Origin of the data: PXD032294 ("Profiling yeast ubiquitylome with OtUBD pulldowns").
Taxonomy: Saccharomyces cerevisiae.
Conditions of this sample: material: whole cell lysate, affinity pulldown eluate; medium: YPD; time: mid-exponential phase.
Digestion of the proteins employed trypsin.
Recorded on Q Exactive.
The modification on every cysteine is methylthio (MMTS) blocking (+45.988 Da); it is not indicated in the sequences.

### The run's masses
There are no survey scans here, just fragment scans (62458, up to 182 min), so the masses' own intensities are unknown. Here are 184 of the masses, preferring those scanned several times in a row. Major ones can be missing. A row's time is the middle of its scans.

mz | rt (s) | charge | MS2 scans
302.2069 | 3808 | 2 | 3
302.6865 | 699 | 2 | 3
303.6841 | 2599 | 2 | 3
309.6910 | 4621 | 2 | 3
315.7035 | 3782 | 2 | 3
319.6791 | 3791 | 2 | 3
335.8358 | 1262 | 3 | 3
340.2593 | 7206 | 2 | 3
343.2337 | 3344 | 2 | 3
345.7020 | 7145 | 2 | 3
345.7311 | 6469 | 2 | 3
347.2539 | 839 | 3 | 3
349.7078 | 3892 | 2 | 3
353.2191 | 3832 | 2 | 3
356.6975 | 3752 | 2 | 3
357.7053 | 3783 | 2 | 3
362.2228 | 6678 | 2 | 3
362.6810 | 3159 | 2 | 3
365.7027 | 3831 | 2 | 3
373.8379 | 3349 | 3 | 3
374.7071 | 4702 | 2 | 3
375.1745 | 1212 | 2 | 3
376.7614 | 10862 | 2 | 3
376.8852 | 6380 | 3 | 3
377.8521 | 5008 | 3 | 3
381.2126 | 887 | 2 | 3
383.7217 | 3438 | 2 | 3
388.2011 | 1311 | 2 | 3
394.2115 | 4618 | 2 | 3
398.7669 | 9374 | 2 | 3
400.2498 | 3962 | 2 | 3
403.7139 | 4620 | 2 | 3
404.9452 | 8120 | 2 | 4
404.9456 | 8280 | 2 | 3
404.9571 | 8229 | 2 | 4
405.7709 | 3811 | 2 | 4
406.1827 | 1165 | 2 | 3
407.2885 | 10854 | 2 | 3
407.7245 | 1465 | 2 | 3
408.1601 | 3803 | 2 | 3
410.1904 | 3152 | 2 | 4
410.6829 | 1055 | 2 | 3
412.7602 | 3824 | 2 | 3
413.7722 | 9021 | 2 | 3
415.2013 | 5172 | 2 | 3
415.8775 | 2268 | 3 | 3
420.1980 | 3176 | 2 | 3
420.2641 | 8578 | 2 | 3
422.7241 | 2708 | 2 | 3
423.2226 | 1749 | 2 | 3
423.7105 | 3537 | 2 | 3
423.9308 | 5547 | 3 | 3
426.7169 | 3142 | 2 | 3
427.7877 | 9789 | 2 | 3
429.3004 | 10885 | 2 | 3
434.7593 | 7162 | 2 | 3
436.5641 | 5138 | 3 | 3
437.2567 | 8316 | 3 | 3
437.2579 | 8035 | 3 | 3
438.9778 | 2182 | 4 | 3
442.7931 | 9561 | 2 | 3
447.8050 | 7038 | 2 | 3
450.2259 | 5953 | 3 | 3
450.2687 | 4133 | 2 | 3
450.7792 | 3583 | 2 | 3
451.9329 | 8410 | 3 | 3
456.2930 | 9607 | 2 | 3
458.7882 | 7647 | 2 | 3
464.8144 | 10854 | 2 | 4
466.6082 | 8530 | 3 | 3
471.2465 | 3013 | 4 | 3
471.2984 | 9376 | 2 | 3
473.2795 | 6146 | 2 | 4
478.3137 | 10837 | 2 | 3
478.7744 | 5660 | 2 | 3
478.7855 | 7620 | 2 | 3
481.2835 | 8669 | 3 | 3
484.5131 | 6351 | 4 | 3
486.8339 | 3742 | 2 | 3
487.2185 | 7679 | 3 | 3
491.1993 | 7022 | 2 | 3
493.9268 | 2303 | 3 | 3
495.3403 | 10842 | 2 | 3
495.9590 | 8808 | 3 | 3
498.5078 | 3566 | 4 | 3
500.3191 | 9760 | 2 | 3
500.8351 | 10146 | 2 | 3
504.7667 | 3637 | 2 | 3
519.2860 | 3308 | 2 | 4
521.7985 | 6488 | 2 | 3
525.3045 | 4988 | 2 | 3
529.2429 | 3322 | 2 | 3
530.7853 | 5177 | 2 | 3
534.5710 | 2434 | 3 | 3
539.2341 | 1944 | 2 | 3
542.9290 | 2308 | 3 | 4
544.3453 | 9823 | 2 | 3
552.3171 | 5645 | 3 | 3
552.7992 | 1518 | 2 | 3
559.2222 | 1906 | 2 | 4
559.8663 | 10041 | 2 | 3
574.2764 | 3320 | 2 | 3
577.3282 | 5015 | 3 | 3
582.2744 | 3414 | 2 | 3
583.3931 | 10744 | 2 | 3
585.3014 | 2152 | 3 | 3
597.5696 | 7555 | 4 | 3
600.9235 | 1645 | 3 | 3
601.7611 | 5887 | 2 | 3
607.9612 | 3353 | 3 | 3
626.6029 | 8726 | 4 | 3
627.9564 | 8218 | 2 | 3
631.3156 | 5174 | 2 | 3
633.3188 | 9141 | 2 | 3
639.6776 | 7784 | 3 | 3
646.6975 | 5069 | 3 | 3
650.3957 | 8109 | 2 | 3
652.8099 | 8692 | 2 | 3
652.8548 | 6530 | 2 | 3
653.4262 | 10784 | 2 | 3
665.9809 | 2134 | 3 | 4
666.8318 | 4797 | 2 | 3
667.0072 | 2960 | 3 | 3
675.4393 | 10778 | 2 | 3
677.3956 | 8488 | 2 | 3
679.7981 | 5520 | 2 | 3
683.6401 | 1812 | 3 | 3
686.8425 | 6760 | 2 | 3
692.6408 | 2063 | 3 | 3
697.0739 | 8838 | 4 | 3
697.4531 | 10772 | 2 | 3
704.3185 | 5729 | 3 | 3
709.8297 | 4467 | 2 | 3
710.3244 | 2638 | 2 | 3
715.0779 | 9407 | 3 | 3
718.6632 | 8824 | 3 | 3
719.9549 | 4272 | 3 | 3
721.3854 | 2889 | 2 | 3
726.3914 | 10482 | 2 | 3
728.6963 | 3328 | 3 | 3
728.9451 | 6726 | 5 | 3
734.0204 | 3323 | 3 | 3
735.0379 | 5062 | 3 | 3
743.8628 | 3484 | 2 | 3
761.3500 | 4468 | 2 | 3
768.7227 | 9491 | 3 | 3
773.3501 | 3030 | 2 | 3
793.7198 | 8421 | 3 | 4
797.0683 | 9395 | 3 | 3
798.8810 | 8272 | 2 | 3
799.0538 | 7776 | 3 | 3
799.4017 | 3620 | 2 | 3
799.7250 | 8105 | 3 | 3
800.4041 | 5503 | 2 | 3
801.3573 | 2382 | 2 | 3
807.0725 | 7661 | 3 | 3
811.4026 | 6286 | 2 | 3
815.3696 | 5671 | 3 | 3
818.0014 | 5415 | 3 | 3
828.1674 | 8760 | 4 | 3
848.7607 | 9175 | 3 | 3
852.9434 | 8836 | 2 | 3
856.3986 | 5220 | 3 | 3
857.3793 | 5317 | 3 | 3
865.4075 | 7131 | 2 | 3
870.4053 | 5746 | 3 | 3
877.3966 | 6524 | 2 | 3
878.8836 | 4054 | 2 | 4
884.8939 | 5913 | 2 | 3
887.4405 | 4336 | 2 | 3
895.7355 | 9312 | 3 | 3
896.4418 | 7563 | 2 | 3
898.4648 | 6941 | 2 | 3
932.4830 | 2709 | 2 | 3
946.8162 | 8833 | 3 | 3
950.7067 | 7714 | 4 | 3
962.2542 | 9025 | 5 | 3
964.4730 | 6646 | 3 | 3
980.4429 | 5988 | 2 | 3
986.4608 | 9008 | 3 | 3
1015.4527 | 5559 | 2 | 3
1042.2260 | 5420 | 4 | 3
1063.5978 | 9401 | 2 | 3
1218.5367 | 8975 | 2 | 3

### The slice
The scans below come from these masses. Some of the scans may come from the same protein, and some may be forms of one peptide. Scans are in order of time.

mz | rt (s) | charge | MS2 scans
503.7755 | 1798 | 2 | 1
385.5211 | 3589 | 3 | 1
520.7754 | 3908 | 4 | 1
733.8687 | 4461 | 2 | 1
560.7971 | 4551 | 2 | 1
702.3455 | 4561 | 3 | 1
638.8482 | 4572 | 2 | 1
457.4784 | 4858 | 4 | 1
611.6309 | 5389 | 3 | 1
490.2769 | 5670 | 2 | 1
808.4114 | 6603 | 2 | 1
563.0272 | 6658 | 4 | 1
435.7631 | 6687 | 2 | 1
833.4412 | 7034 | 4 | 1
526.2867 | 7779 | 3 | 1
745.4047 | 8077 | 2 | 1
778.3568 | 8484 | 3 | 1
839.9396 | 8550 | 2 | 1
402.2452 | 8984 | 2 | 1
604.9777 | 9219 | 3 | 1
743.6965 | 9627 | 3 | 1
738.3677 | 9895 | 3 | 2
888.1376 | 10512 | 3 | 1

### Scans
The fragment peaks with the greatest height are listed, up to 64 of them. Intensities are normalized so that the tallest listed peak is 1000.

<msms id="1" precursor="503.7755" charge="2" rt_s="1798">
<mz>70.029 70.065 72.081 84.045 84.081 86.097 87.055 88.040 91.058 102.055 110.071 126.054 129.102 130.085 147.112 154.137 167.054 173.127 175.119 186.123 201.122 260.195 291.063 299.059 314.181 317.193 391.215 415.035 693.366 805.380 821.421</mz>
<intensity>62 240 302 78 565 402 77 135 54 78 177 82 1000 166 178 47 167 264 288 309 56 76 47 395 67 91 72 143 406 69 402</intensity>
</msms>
Assignment: GKQGSQVFR
Estimated confidence: good, 90%
Source protein: Y' element ATP-dependent helicase protein 1 copy 5 (YRF1-5, P0CX21) (or a close relative)
Matched peaks: 72.08: immonium V, 84.05: immonium Q-NH3, 84.08: immonium K-NH3, 175.12: y1, 186.12: b2, 314.18: b3, 693.37: y6, 821.42: y7

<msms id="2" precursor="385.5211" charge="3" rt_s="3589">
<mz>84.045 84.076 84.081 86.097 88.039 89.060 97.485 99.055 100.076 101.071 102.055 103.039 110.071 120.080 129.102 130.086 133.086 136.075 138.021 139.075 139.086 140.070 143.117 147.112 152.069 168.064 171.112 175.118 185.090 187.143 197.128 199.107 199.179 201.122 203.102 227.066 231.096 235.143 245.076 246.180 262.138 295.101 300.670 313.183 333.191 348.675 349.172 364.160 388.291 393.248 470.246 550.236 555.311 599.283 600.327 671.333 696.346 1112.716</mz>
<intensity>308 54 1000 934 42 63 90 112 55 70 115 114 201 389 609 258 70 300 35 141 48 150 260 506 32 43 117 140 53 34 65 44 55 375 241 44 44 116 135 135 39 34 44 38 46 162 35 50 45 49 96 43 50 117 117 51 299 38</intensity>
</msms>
Assignment: TEDIPEHWK
Estimated confidence: firm, 99%
Source protein: Mannosyl phosphorylinositol ceramide synthase SUR1 (SUR1, P33300)
Matched peaks: 84.05: immonium E-H2O, 84.08: immonium K-NH3, 86.10: immonium L/I, 88.04: immonium D, 102.06: immonium E, 110.07: immonium H, 129.10: y1-H2O, 130.09: y1-NH3, 147.11: y1, 203.10: a2, 231.10: b2, 333.19: y2, 348.68: y5++, 364.16: int. PEH, 470.25: y3, 550.24: int. PEHW, 599.28: y4, 696.35: y5

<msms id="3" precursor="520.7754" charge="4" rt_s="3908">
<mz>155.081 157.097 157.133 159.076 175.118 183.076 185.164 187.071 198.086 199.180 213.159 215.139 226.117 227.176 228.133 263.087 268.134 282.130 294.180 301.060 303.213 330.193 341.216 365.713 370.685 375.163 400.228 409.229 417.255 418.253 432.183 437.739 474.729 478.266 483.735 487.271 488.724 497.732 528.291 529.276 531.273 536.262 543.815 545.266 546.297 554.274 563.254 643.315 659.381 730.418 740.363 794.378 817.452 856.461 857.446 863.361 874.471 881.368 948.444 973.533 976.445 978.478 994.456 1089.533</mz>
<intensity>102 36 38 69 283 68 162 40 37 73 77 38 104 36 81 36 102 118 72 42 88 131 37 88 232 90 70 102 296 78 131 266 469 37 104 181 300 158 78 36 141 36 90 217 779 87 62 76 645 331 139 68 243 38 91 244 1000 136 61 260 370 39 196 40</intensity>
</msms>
Assignment: EAKDHGEGGIIVGSALENKR
Estimated confidence: firm, 99%
Source protein: Orotate phosphoribosyltransferase 1 (URA5, P13298)
Matched peaks: 157.10: int. VG, 159.08: int. SA, 175.12: y1, 183.08: b2-H2O, 185.16: int. IV-CO, 187.07: int. GE, 199.18: int. II-CO, 213.16: int. IV, 227.18: int. II, 228.13: int. GGI, 282.13: b5-H2O++, 303.21: y2, 330.19: y5++, 341.22: int. GGII, 365.71: y6++, 375.16: b7-H2O++, 400.23: y3-NH3, 409.23: y7++, 417.26: y3, 432.18: b9-H2O++, 437.74: y8++, 478.27: y9-H2O++, 487.27: y9++, 488.72: b10-H2O++, 497.73: b10++, 528.29: y4-H2O, 529.28: y4-NH3, 543.82: y10++, 545.27: b11-H2O++, 546.30: y4, 554.27: b11++, 563.25: b5-H2O, 659.38: y5, 730.42: y6, 817.45: y7, 856.46: y8-H2O, 857.45: y8-NH3, 863.36: b9-H2O, 874.47: y8, 881.37: b9, 973.53: y9, 976.45: b10-H2O, 994.46: b10, 1089.53: b11-H2O

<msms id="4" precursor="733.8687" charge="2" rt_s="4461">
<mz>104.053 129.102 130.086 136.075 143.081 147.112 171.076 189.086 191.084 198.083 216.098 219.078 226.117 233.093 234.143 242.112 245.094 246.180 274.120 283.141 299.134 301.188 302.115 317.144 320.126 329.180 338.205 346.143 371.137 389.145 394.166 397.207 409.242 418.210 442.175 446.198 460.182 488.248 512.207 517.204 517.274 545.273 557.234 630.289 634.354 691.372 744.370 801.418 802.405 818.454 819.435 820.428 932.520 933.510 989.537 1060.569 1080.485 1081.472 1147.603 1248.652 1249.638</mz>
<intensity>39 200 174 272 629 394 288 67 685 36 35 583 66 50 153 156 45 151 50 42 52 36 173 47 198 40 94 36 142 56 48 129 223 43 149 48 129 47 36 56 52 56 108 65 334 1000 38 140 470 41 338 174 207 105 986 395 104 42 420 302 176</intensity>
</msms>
Assignment: SMTSAGLQGPQYVK
Estimated confidence: firm, 99%
Source protein: Y' element ATP-dependent helicase protein 1 copy 5 (YRF1-5, P0CX21) (or a close relative)
Matched peaks: 104.05: immonium M, 129.10: y1-H2O, 130.09: y1-NH3, 136.08: immonium Y, 147.11: y1, 171.08: int. TS-H2O, 189.09: int. TS, 191.08: a2, 216.10: int. SAG, 219.08: b2, 226.12: int. PQ, 233.09: int. MT, 246.18: y2, 283.14: int. QGP, 302.12: b3-H2O, 317.14: int. TSAG, 320.13: b3, 329.18: int. SAGL, 389.15: b4-H2O, 409.24: y3, 446.20: int. GPQY, 460.18: b5-H2O, 488.25: int. PQYV, 517.20: b6-H2O, 630.29: b7-H2O, 634.35: y5, 691.37: y6, 802.41: y7-NH3, 819.44: y7, 932.52: y8, 989.54: y9, 1060.57: y10, 1147.60: y11, 1248.65: y12

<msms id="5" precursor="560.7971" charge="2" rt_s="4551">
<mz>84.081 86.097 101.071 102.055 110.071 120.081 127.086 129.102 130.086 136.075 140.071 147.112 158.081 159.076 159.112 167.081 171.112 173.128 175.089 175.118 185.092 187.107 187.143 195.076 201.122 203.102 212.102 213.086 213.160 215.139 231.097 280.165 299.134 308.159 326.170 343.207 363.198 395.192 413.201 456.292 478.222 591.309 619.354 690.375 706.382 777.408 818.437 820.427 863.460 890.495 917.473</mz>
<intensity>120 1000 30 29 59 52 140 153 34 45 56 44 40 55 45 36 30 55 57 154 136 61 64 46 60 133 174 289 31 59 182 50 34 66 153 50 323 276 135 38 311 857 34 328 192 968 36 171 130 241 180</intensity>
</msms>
Assignment: ETISVLDSTR
Estimated confidence: firm, 99%
Source protein: Y' element ATP-dependent helicase protein 1 copy 5 (YRF1-5, P0CX21) (or a close relative)
Matched peaks: 86.10: immonium L/I, 102.06: a1, 159.11: int. SV-CO, 173.13: int. IS-CO, 175.12: y1, 187.11: int. SV, 187.14: int. TI-CO, 201.12: int. IS, 203.10: a2, 213.09: b2-H2O, 213.16: int. VL, 215.14: int. TI, 231.10: b2, 326.17: b3-H2O, 363.20: y3, 413.20: b4-H2O, 478.22: y4, 591.31: y5, 690.38: y6, 777.41: y7, 890.50: y8
Probably mixed in: AMPNSYLPAR/2 at m/z 560.28, with 343.21: y3, 456.29: y4, 619.35: y5, 706.38: y6, 820.43: y7

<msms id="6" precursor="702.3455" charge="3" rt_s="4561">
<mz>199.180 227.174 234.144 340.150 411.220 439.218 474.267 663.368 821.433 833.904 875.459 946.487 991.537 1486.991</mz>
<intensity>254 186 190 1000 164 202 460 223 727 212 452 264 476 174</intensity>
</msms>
Assignment: [-17.0265]-QEVVSTDDKEGLSATQTVSK
Estimated confidence: good, 90%
Source protein: Orotate phosphoribosyltransferase 1 (URA5, P13298)
Matched peaks: 234.14: y2, 340.15: b3, 411.22: y8++, 439.22: b4, 663.37: y6, 821.43: y8, 833.90: y16++, 991.54: y10

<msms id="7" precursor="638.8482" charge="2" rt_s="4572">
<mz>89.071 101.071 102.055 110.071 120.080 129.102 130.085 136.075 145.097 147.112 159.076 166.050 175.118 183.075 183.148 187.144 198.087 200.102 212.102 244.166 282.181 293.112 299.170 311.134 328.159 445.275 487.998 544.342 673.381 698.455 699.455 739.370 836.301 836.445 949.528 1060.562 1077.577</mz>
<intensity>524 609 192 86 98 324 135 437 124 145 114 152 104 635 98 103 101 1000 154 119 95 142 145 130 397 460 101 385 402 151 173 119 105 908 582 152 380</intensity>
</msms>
Assignment: AQQLYEVAQVK
Estimated confidence: firm, 99%
Source protein: SAGA complex/NuA4 acetyltransferase complex subunit TRA1 (TRA1, P38811)
Matched peaks: 101.07: immonium Q, 102.06: immonium E, 129.10: y1-H2O, 130.09: y1-NH3, 136.08: immonium Y, 147.11: y1, 183.08: b2-NH3, 200.10: b2, 293.11: int. YE, 299.17: int. VAQ, 311.13: b3-NH3, 328.16: b3, 445.28: y4, 544.34: y5, 673.38: y6, 836.45: y7, 949.53: y8, 1060.56: y9-NH3, 1077.58: y9

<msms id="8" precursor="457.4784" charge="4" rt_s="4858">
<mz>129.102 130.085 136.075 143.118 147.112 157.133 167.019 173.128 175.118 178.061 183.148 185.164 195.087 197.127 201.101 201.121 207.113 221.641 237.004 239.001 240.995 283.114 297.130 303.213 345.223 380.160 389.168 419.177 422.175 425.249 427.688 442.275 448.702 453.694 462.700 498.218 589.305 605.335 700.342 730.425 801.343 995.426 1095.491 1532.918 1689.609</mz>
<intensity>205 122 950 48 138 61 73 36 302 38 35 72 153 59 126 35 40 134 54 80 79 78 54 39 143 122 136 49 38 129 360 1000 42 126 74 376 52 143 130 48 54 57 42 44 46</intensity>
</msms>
Assignment: GHDGSVHSFAVQYPAVR
Estimated confidence: firm, 99%
Source protein: SAGA complex/NuA4 acetyltransferase complex subunit TRA1 (TRA1, P38811)
Matched peaks: 136.08: immonium Y, 175.12: y1, 195.09: b2, 221.64: y4++, 345.22: y3, 380.16: b8-H2O++, 389.17: b8++, 425.25: y4-NH3, 442.28: y4, 453.69: b9-H2O++, 462.70: b9++, 498.22: b10++, 605.34: y5, 995.43: b10

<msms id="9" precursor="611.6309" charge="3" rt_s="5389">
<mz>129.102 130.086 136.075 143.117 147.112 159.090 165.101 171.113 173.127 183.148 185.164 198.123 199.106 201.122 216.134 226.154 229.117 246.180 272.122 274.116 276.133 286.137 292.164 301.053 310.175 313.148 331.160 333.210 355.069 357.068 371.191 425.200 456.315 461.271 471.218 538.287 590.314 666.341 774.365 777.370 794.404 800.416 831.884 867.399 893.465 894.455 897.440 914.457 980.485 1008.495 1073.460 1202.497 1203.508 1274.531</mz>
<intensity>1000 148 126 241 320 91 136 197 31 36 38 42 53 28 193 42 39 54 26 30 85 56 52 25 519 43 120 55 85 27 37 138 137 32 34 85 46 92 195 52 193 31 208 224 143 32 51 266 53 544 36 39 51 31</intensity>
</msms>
Assignment: VADWNSDRDALEQSVK
Estimated confidence: firm, 99%
Source protein: SAGA complex/NuA4 acetyltransferase complex subunit TRA1 (TRA1, P38811)
Matched peaks: 129.10: y1-H2O, 130.09: y1-NH3, 143.12: a2, 147.11: y1, 159.09: immonium W, 171.11: b2, 246.18: y2, 286.14: b3, 333.21: y3, 371.19: int. LEQ, 461.27: y4, 590.31: y5, 774.37: y13++, 831.88: y14++, 867.40: y15++

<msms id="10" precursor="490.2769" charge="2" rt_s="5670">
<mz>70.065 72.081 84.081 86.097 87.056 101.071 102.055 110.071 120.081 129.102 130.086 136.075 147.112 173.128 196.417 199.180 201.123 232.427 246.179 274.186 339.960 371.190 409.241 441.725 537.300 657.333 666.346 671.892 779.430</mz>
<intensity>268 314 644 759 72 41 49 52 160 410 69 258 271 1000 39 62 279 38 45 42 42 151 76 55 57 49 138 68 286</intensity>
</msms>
Assignment: SLLEQYVK
Estimated confidence: firm, 99%
Source protein: Pre-mRNA-processing factor 19 (PRP19, P32523)
Matched peaks: 72.08: immonium V, 84.08: immonium K-NH3, 86.10: immonium L/I, 101.07: immonium Q, 102.06: immonium E, 129.10: y1-H2O, 130.09: y1-NH3, 136.08: immonium Y, 147.11: y1, 173.13: a2, 201.12: b2, 246.18: y2, 371.19: int. LEQ, 409.24: y3, 537.30: y4, 666.35: y5, 779.43: y6

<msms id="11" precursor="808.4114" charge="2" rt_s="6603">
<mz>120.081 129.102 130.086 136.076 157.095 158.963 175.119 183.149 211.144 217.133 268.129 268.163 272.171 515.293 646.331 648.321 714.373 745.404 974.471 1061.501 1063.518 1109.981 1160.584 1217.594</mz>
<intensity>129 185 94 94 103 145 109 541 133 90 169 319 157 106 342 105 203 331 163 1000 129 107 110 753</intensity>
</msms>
Assignment: TSPLGVSNDVMGSVPR
Estimated confidence: firm, 99%
Source protein: Mannosyl phosphorylinositol ceramide synthase SUR1 (SUR1, P33300)
Matched peaks: 175.12: y1, 183.15: int. PL-CO, 211.14: int. PL, 268.13: b3-H2O, 268.16: int. PLG, 272.17: y2, 515.29: y5, 646.33: y6, 714.37: y14++, 745.40: y7, 974.47: y9, 1061.50: y10, 1160.58: y11, 1217.59: y12

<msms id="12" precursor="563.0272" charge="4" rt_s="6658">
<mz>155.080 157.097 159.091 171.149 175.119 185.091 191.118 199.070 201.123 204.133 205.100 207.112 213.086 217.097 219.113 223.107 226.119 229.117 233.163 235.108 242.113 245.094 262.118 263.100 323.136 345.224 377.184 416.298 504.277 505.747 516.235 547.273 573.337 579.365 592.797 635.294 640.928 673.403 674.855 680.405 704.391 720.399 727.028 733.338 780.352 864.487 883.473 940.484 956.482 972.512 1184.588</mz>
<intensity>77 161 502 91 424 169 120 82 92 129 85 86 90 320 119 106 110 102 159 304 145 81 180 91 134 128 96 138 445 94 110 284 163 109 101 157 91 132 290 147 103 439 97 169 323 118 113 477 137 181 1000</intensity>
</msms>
Assignment: FNADFIDNKPDYETYIKR
Estimated confidence: good, 90%
Source protein: SAGA complex/NuA4 acetyltransferase complex subunit TRA1 (TRA1, P38811)
Matched peaks: 175.12: y1, 245.09: b2-NH3, 262.12: b2, 416.30: y3, 579.37: y4, 592.80: y9++, 680.41: y5, 972.51: y7, 1184.59: y9

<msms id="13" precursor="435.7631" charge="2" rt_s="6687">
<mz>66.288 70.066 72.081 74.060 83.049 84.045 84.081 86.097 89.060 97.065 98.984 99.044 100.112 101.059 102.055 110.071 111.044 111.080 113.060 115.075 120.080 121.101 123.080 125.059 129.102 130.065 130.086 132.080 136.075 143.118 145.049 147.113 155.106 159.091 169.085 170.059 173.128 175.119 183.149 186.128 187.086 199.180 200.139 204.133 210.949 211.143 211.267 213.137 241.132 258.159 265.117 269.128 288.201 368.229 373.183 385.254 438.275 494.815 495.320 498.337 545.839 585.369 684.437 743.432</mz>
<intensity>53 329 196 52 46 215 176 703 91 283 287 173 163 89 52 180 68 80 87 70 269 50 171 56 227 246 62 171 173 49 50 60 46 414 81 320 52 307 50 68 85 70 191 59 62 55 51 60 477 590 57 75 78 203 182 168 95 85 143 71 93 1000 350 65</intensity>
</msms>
Assignment: WVSLPIR
Estimated confidence: firm, 99%
Source protein: SAGA complex/NuA4 acetyltransferase complex subunit TRA1 (TRA1, P38811)
Matched peaks: 70.07: immonium P, 72.08: immonium V, 86.10: immonium L/I, 159.09: immonium W, 175.12: y1, 183.15: int. LP-CO, 211.14: int. LP, 258.16: a2, 288.20: y2, 368.23: y3-NH3, 373.18: b3, 385.25: y3, 498.34: y4, 585.37: y5, 684.44: y6

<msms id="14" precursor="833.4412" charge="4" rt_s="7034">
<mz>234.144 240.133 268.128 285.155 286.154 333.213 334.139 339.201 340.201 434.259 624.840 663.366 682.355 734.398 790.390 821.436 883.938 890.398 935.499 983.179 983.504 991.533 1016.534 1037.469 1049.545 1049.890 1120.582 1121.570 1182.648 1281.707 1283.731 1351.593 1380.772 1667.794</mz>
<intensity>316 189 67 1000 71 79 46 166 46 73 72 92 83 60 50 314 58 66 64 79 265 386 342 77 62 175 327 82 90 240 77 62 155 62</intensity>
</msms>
Relative to scan 6, this peptide measures about 1225.72 Da heavier. Recurring here: that scan's y2, y6, y8 and y10.
Assignment: GQVVGSIIALDRQEVVSTDDKEGLSATQTVSK
Estimated confidence: good, 90%
Source protein: Orotate phosphoribosyltransferase 1 (URA5, P13298)
Matched peaks: 234.14: y2, 268.13: b3-NH3, 285.16: b3, 333.21: y3, 434.26: y4, 624.84: y12++, 663.37: y6, 682.36: y13++, 734.40: y7, 790.39: y15++, 821.44: y8, 983.18: y28+++, 991.53: y10, 1120.58: y11

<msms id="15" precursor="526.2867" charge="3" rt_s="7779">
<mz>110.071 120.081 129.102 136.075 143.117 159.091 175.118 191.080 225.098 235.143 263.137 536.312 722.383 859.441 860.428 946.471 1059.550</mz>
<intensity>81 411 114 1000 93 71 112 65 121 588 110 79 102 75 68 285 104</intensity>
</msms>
Assignment: YVAAIISHADTLFR
Estimated confidence: firm, 99%
Source protein: Serine/threonine-protein phosphatase T (PPT1, P53043)
Matched peaks: 110.07: immonium H, 120.08: immonium F, 136.08: immonium Y, 175.12: y1, 225.10: int. SH, 235.14: a2, 263.14: b2, 536.31: y4, 722.38: y6, 859.44: y7, 946.47: y8, 1059.55: y9

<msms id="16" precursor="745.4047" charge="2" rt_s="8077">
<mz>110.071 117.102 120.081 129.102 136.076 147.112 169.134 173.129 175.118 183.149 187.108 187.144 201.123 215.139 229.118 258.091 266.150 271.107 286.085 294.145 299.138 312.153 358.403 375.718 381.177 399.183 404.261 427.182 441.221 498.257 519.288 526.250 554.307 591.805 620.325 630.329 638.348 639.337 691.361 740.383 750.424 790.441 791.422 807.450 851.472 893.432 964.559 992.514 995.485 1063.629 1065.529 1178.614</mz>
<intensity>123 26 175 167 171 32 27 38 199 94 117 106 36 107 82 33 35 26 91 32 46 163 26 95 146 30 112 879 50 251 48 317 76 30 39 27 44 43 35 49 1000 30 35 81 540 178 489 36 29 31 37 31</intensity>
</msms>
Assignment: [-17.0265]-QSLDVLTPVLHER
Estimated confidence: firm, 99%
Source protein: SAGA complex/NuA4 acetyltransferase complex subunit TRA1 (TRA1, P38811)
Matched peaks: 110.07: immonium H, 173.13: int. SL-CO, 175.12: y1, 187.14: int. LT-CO, 201.12: int. SL, 215.14: int. LT, 229.12: int. LD, 294.15: b3-H2O, 312.15: b3, 375.72: y6++, 427.18: b4, 441.22: y3, 498.26: a5, 526.25: b5, 554.31: y4, 639.34: b6, 740.38: b7, 750.42: y6, 851.47: y7, 964.56: y8, 1063.63: y9

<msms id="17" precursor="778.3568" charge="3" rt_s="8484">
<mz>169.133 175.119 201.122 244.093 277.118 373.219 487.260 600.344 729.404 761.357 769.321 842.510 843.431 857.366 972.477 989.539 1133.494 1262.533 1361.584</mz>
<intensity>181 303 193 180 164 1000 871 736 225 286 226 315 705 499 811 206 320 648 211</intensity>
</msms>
Assignment: ICNHPFVFEEVEDQINPTR
Estimated confidence: good, 90%
Source protein: Transcription regulatory protein SNF2 (SNF2, P22082)
Matched peaks: 175.12: y1, 244.09: int. DQ, 277.12: int. FE, 373.22: y3, 487.26: y4, 600.34: y5, 843.43: y7, 857.37: b7, 972.48: y8, 1133.49: b9, 1262.53: b10, 1361.58: b11

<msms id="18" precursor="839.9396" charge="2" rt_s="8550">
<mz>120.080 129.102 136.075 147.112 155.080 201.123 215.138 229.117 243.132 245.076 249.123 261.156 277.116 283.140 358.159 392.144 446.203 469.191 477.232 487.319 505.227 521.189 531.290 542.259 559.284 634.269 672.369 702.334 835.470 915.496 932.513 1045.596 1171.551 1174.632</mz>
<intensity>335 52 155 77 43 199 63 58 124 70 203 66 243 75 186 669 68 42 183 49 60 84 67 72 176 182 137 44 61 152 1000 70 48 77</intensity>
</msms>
Assignment: FEDIEIPGQYLLNK
Estimated confidence: firm, 99%
Source protein: SAGA complex/NuA4 acetyltransferase complex subunit TRA1 (TRA1, P38811)
Matched peaks: 120.08: immonium F, 129.10: y1-H2O, 136.08: immonium Y, 147.11: y1, 155.08: int. PG, 201.12: int. DI-CO, 215.14: int. IE-CO, 229.12: int. DI, 243.13: int. IE, 245.08: int. ED, 249.12: a2, 261.16: y2, 277.12: b2, 283.14: int. PGQ, 358.16: int. EDI, 392.14: b3, 446.20: int. PGQY, 477.23: a4, 487.32: y4, 505.23: b4, 559.28: int. PGQYL, 634.27: b5, 672.37: int. PGQYLL, 835.47: y7, 915.50: y8-NH3, 932.51: y8, 1045.60: y9, 1174.63: y10

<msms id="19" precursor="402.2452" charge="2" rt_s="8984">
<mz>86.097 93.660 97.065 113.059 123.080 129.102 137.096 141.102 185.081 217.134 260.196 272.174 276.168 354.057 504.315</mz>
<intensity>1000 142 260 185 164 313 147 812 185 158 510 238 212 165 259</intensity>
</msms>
Assignment: KGNMILK
Estimated confidence: good, 90%
Source protein: SAGA complex/NuA4 acetyltransferase complex subunit TRA1 (TRA1, P38811)
Matched peaks: 86.10: immonium L/I, 129.10: y1-H2O, 260.20: y2, 272.17: a3, 504.32: y4

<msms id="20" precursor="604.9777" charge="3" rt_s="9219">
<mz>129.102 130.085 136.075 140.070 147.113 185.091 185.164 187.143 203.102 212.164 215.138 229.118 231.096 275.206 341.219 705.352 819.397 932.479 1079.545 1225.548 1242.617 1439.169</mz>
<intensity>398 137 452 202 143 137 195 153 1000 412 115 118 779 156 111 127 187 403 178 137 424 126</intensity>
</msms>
Assignment: TEVLQYFLNWDEKK
Estimated confidence: firm, 99%
Source protein: Y' element ATP-dependent helicase protein 1 copy 5 (YRF1-5, P0CX21) (or a close relative)
Matched peaks: 129.10: y1-H2O, 130.09: y1-NH3, 136.08: immonium Y, 147.11: y1, 203.10: a2, 229.12: int. EV, 231.10: b2, 275.21: y2, 341.22: int. VLQ, 705.35: y5, 819.40: y6, 932.48: y7, 1079.55: y8, 1242.62: y9

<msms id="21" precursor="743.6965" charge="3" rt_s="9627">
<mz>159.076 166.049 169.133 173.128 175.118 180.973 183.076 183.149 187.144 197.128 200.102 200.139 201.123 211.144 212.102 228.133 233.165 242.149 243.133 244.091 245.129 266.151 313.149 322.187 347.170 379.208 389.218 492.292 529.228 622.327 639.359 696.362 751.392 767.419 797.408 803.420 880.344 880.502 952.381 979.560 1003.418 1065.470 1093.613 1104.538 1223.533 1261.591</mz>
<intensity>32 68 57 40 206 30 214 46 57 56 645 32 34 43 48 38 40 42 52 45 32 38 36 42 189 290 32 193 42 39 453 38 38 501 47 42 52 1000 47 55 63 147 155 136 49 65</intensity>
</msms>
Assignment: AQFPNTSENM[+15.9949]NVLQFLGFR
Estimated confidence: firm, 99%
Source protein: Y' element ATP-dependent helicase protein 1 copy 5 (YRF1-5, P0CX21) (or a close relative)
Matched peaks: 175.12: y1, 183.08: b2-NH3, 200.10: b2, 212.10: int. PN, 242.15: int. LQ, 244.09: int. EN, 245.13: int. FP, 313.15: int. PNT, 322.19: y2, 347.17: b3, 379.21: y3, 389.22: int. LQF, 492.29: y4, 529.23: int. PNTSE, 639.36: y5, 767.42: y6, 880.50: y7, 1093.61: y9

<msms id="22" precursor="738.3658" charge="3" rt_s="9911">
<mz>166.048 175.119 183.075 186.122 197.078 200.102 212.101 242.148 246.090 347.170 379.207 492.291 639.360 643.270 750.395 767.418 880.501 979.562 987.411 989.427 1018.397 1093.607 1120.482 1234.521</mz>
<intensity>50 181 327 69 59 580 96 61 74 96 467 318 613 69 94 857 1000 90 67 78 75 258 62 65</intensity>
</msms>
Compared with scan 21, this peptide measures about 15.99 Da lighter. Shared peaks include that scan's b3, y1, y3, y4, y5, y6, y7 and y9.
Assignment: AQFPNTSENMNVLQFLGFR
Estimated confidence: firm, 99%
Source protein: Y' element ATP-dependent helicase protein 1 copy 5 (YRF1-5, P0CX21) (or a close relative)
Matched peaks: 175.12: y1, 183.08: b2-NH3, 200.10: b2, 212.10: int. PN, 242.15: int. LQ, 246.09: int. NM, 347.17: b3, 379.21: y3, 492.29: y4, 639.36: y5, 643.27: int. PNTSEN, 750.40: y6-NH3, 767.42: y6, 880.50: y7, 979.56: y8, 989.43: b9, 1093.61: y9, 1234.52: b11

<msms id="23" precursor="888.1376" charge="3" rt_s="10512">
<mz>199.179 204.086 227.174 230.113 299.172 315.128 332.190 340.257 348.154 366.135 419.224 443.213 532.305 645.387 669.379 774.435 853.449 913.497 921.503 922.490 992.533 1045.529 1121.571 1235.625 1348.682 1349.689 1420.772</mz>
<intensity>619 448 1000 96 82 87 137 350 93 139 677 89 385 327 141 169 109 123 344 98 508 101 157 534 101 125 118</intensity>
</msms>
Assignment: ILIIDDVMTAGTAINEAFEIISNAK
Estimated confidence: firm, 99%
Source protein: Orotate phosphoribosyltransferase 1 (URA5, P13298)
Matched peaks: 199.18: a2, 227.17: b2, 230.11: int. TAG, 315.13: int. NEA, 332.19: y3, 340.26: b3, 348.15: int. EAF, 419.22: y4, 443.21: int. IDDV, 532.31: y5, 645.39: y6, 774.44: y7, 913.50: b8, 921.50: y8, 992.53: y9, 1121.57: y10, 1235.63: y11, 1348.68: y12, 1349.69: y12 isotope

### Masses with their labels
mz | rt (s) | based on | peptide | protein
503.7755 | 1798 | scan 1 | GKQGSQVFR | YRF1-5 (or a close relative)
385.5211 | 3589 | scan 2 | TEDIPEHWK | SUR1
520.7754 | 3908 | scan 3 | EAKDHGEGGIIVGSALENKR | URA5
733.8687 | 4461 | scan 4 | SMTSAGLQGPQYVK | YRF1-5 (or a close relative)
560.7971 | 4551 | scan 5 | ETISVLDSTR | YRF1-5 (or a close relative)
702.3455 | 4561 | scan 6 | [-17.0265]-QEVVSTDDKEGLSATQTVSK | URA5
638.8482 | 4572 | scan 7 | AQQLYEVAQVK | TRA1
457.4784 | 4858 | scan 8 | GHDGSVHSFAVQYPAVR | TRA1
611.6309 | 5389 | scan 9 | VADWNSDRDALEQSVK | TRA1
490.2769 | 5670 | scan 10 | SLLEQYVK | PRP19
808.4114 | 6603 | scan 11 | TSPLGVSNDVMGSVPR | SUR1
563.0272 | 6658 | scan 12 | FNADFIDNKPDYETYIKR | TRA1
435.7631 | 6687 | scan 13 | WVSLPIR | TRA1
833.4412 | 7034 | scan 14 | GQVVGSIIALDRQEVVSTDDKEGLSATQTVSK | URA5
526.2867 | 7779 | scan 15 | YVAAIISHADTLFR | PPT1
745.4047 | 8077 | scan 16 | [-17.0265]-QSLDVLTPVLHER | TRA1
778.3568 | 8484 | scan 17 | ICNHPFVFEEVEDQINPTR | SNF2
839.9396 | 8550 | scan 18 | FEDIEIPGQYLLNK | TRA1
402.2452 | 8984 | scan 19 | KGNMILK | TRA1
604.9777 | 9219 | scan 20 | TEVLQYFLNWDEKK | YRF1-5 (or a close relative)
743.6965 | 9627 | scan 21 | AQFPNTSENM[+15.9949]NVLQFLGFR | YRF1-5 (or a close relative)
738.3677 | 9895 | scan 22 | AQFPNTSENMNVLQFLGFR | YRF1-5 (or a close relative)
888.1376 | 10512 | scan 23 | ILIIDDVMTAGTAINEAFEIISNAK | URA5

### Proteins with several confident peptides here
- Scans 1, 4, 5, 20, 21 and 22: 5 peptides of Y' element ATP-dependent helicase protein 1 copy 5 (YRF1-5, P0CX21). These scans cover residues 1441-1459, 1574-1592, 1614-1627 and 1655-1668 of its 1796 residues. Each could also come from a close relative.
- Scans 2 and 11: 2 peptides of Mannosyl phosphorylinositol ceramide synthase SUR1 (SUR1, P33300). These scans cover residues 65-73 and 160-175 of its 382 residues.
- Scans 3, 6, 14 and 23: 4 peptides of Orotate phosphoribosyltransferase 1 (URA5, P13298). These scans cover residues 108-184 of its 226 residues.
- Scans 7, 8, 9, 12, 13, 16, 18 and 19: 8 peptides of SAGA complex/NuA4 acetyltransferase complex subunit TRA1 (TRA1, P38811). These scans cover residues 1688-1694, 1944-1956, 2703-2713, 2766-2781, 2828-2834, 3296-3313, 3349-3362 and 3395-3411 of its 3744 residues.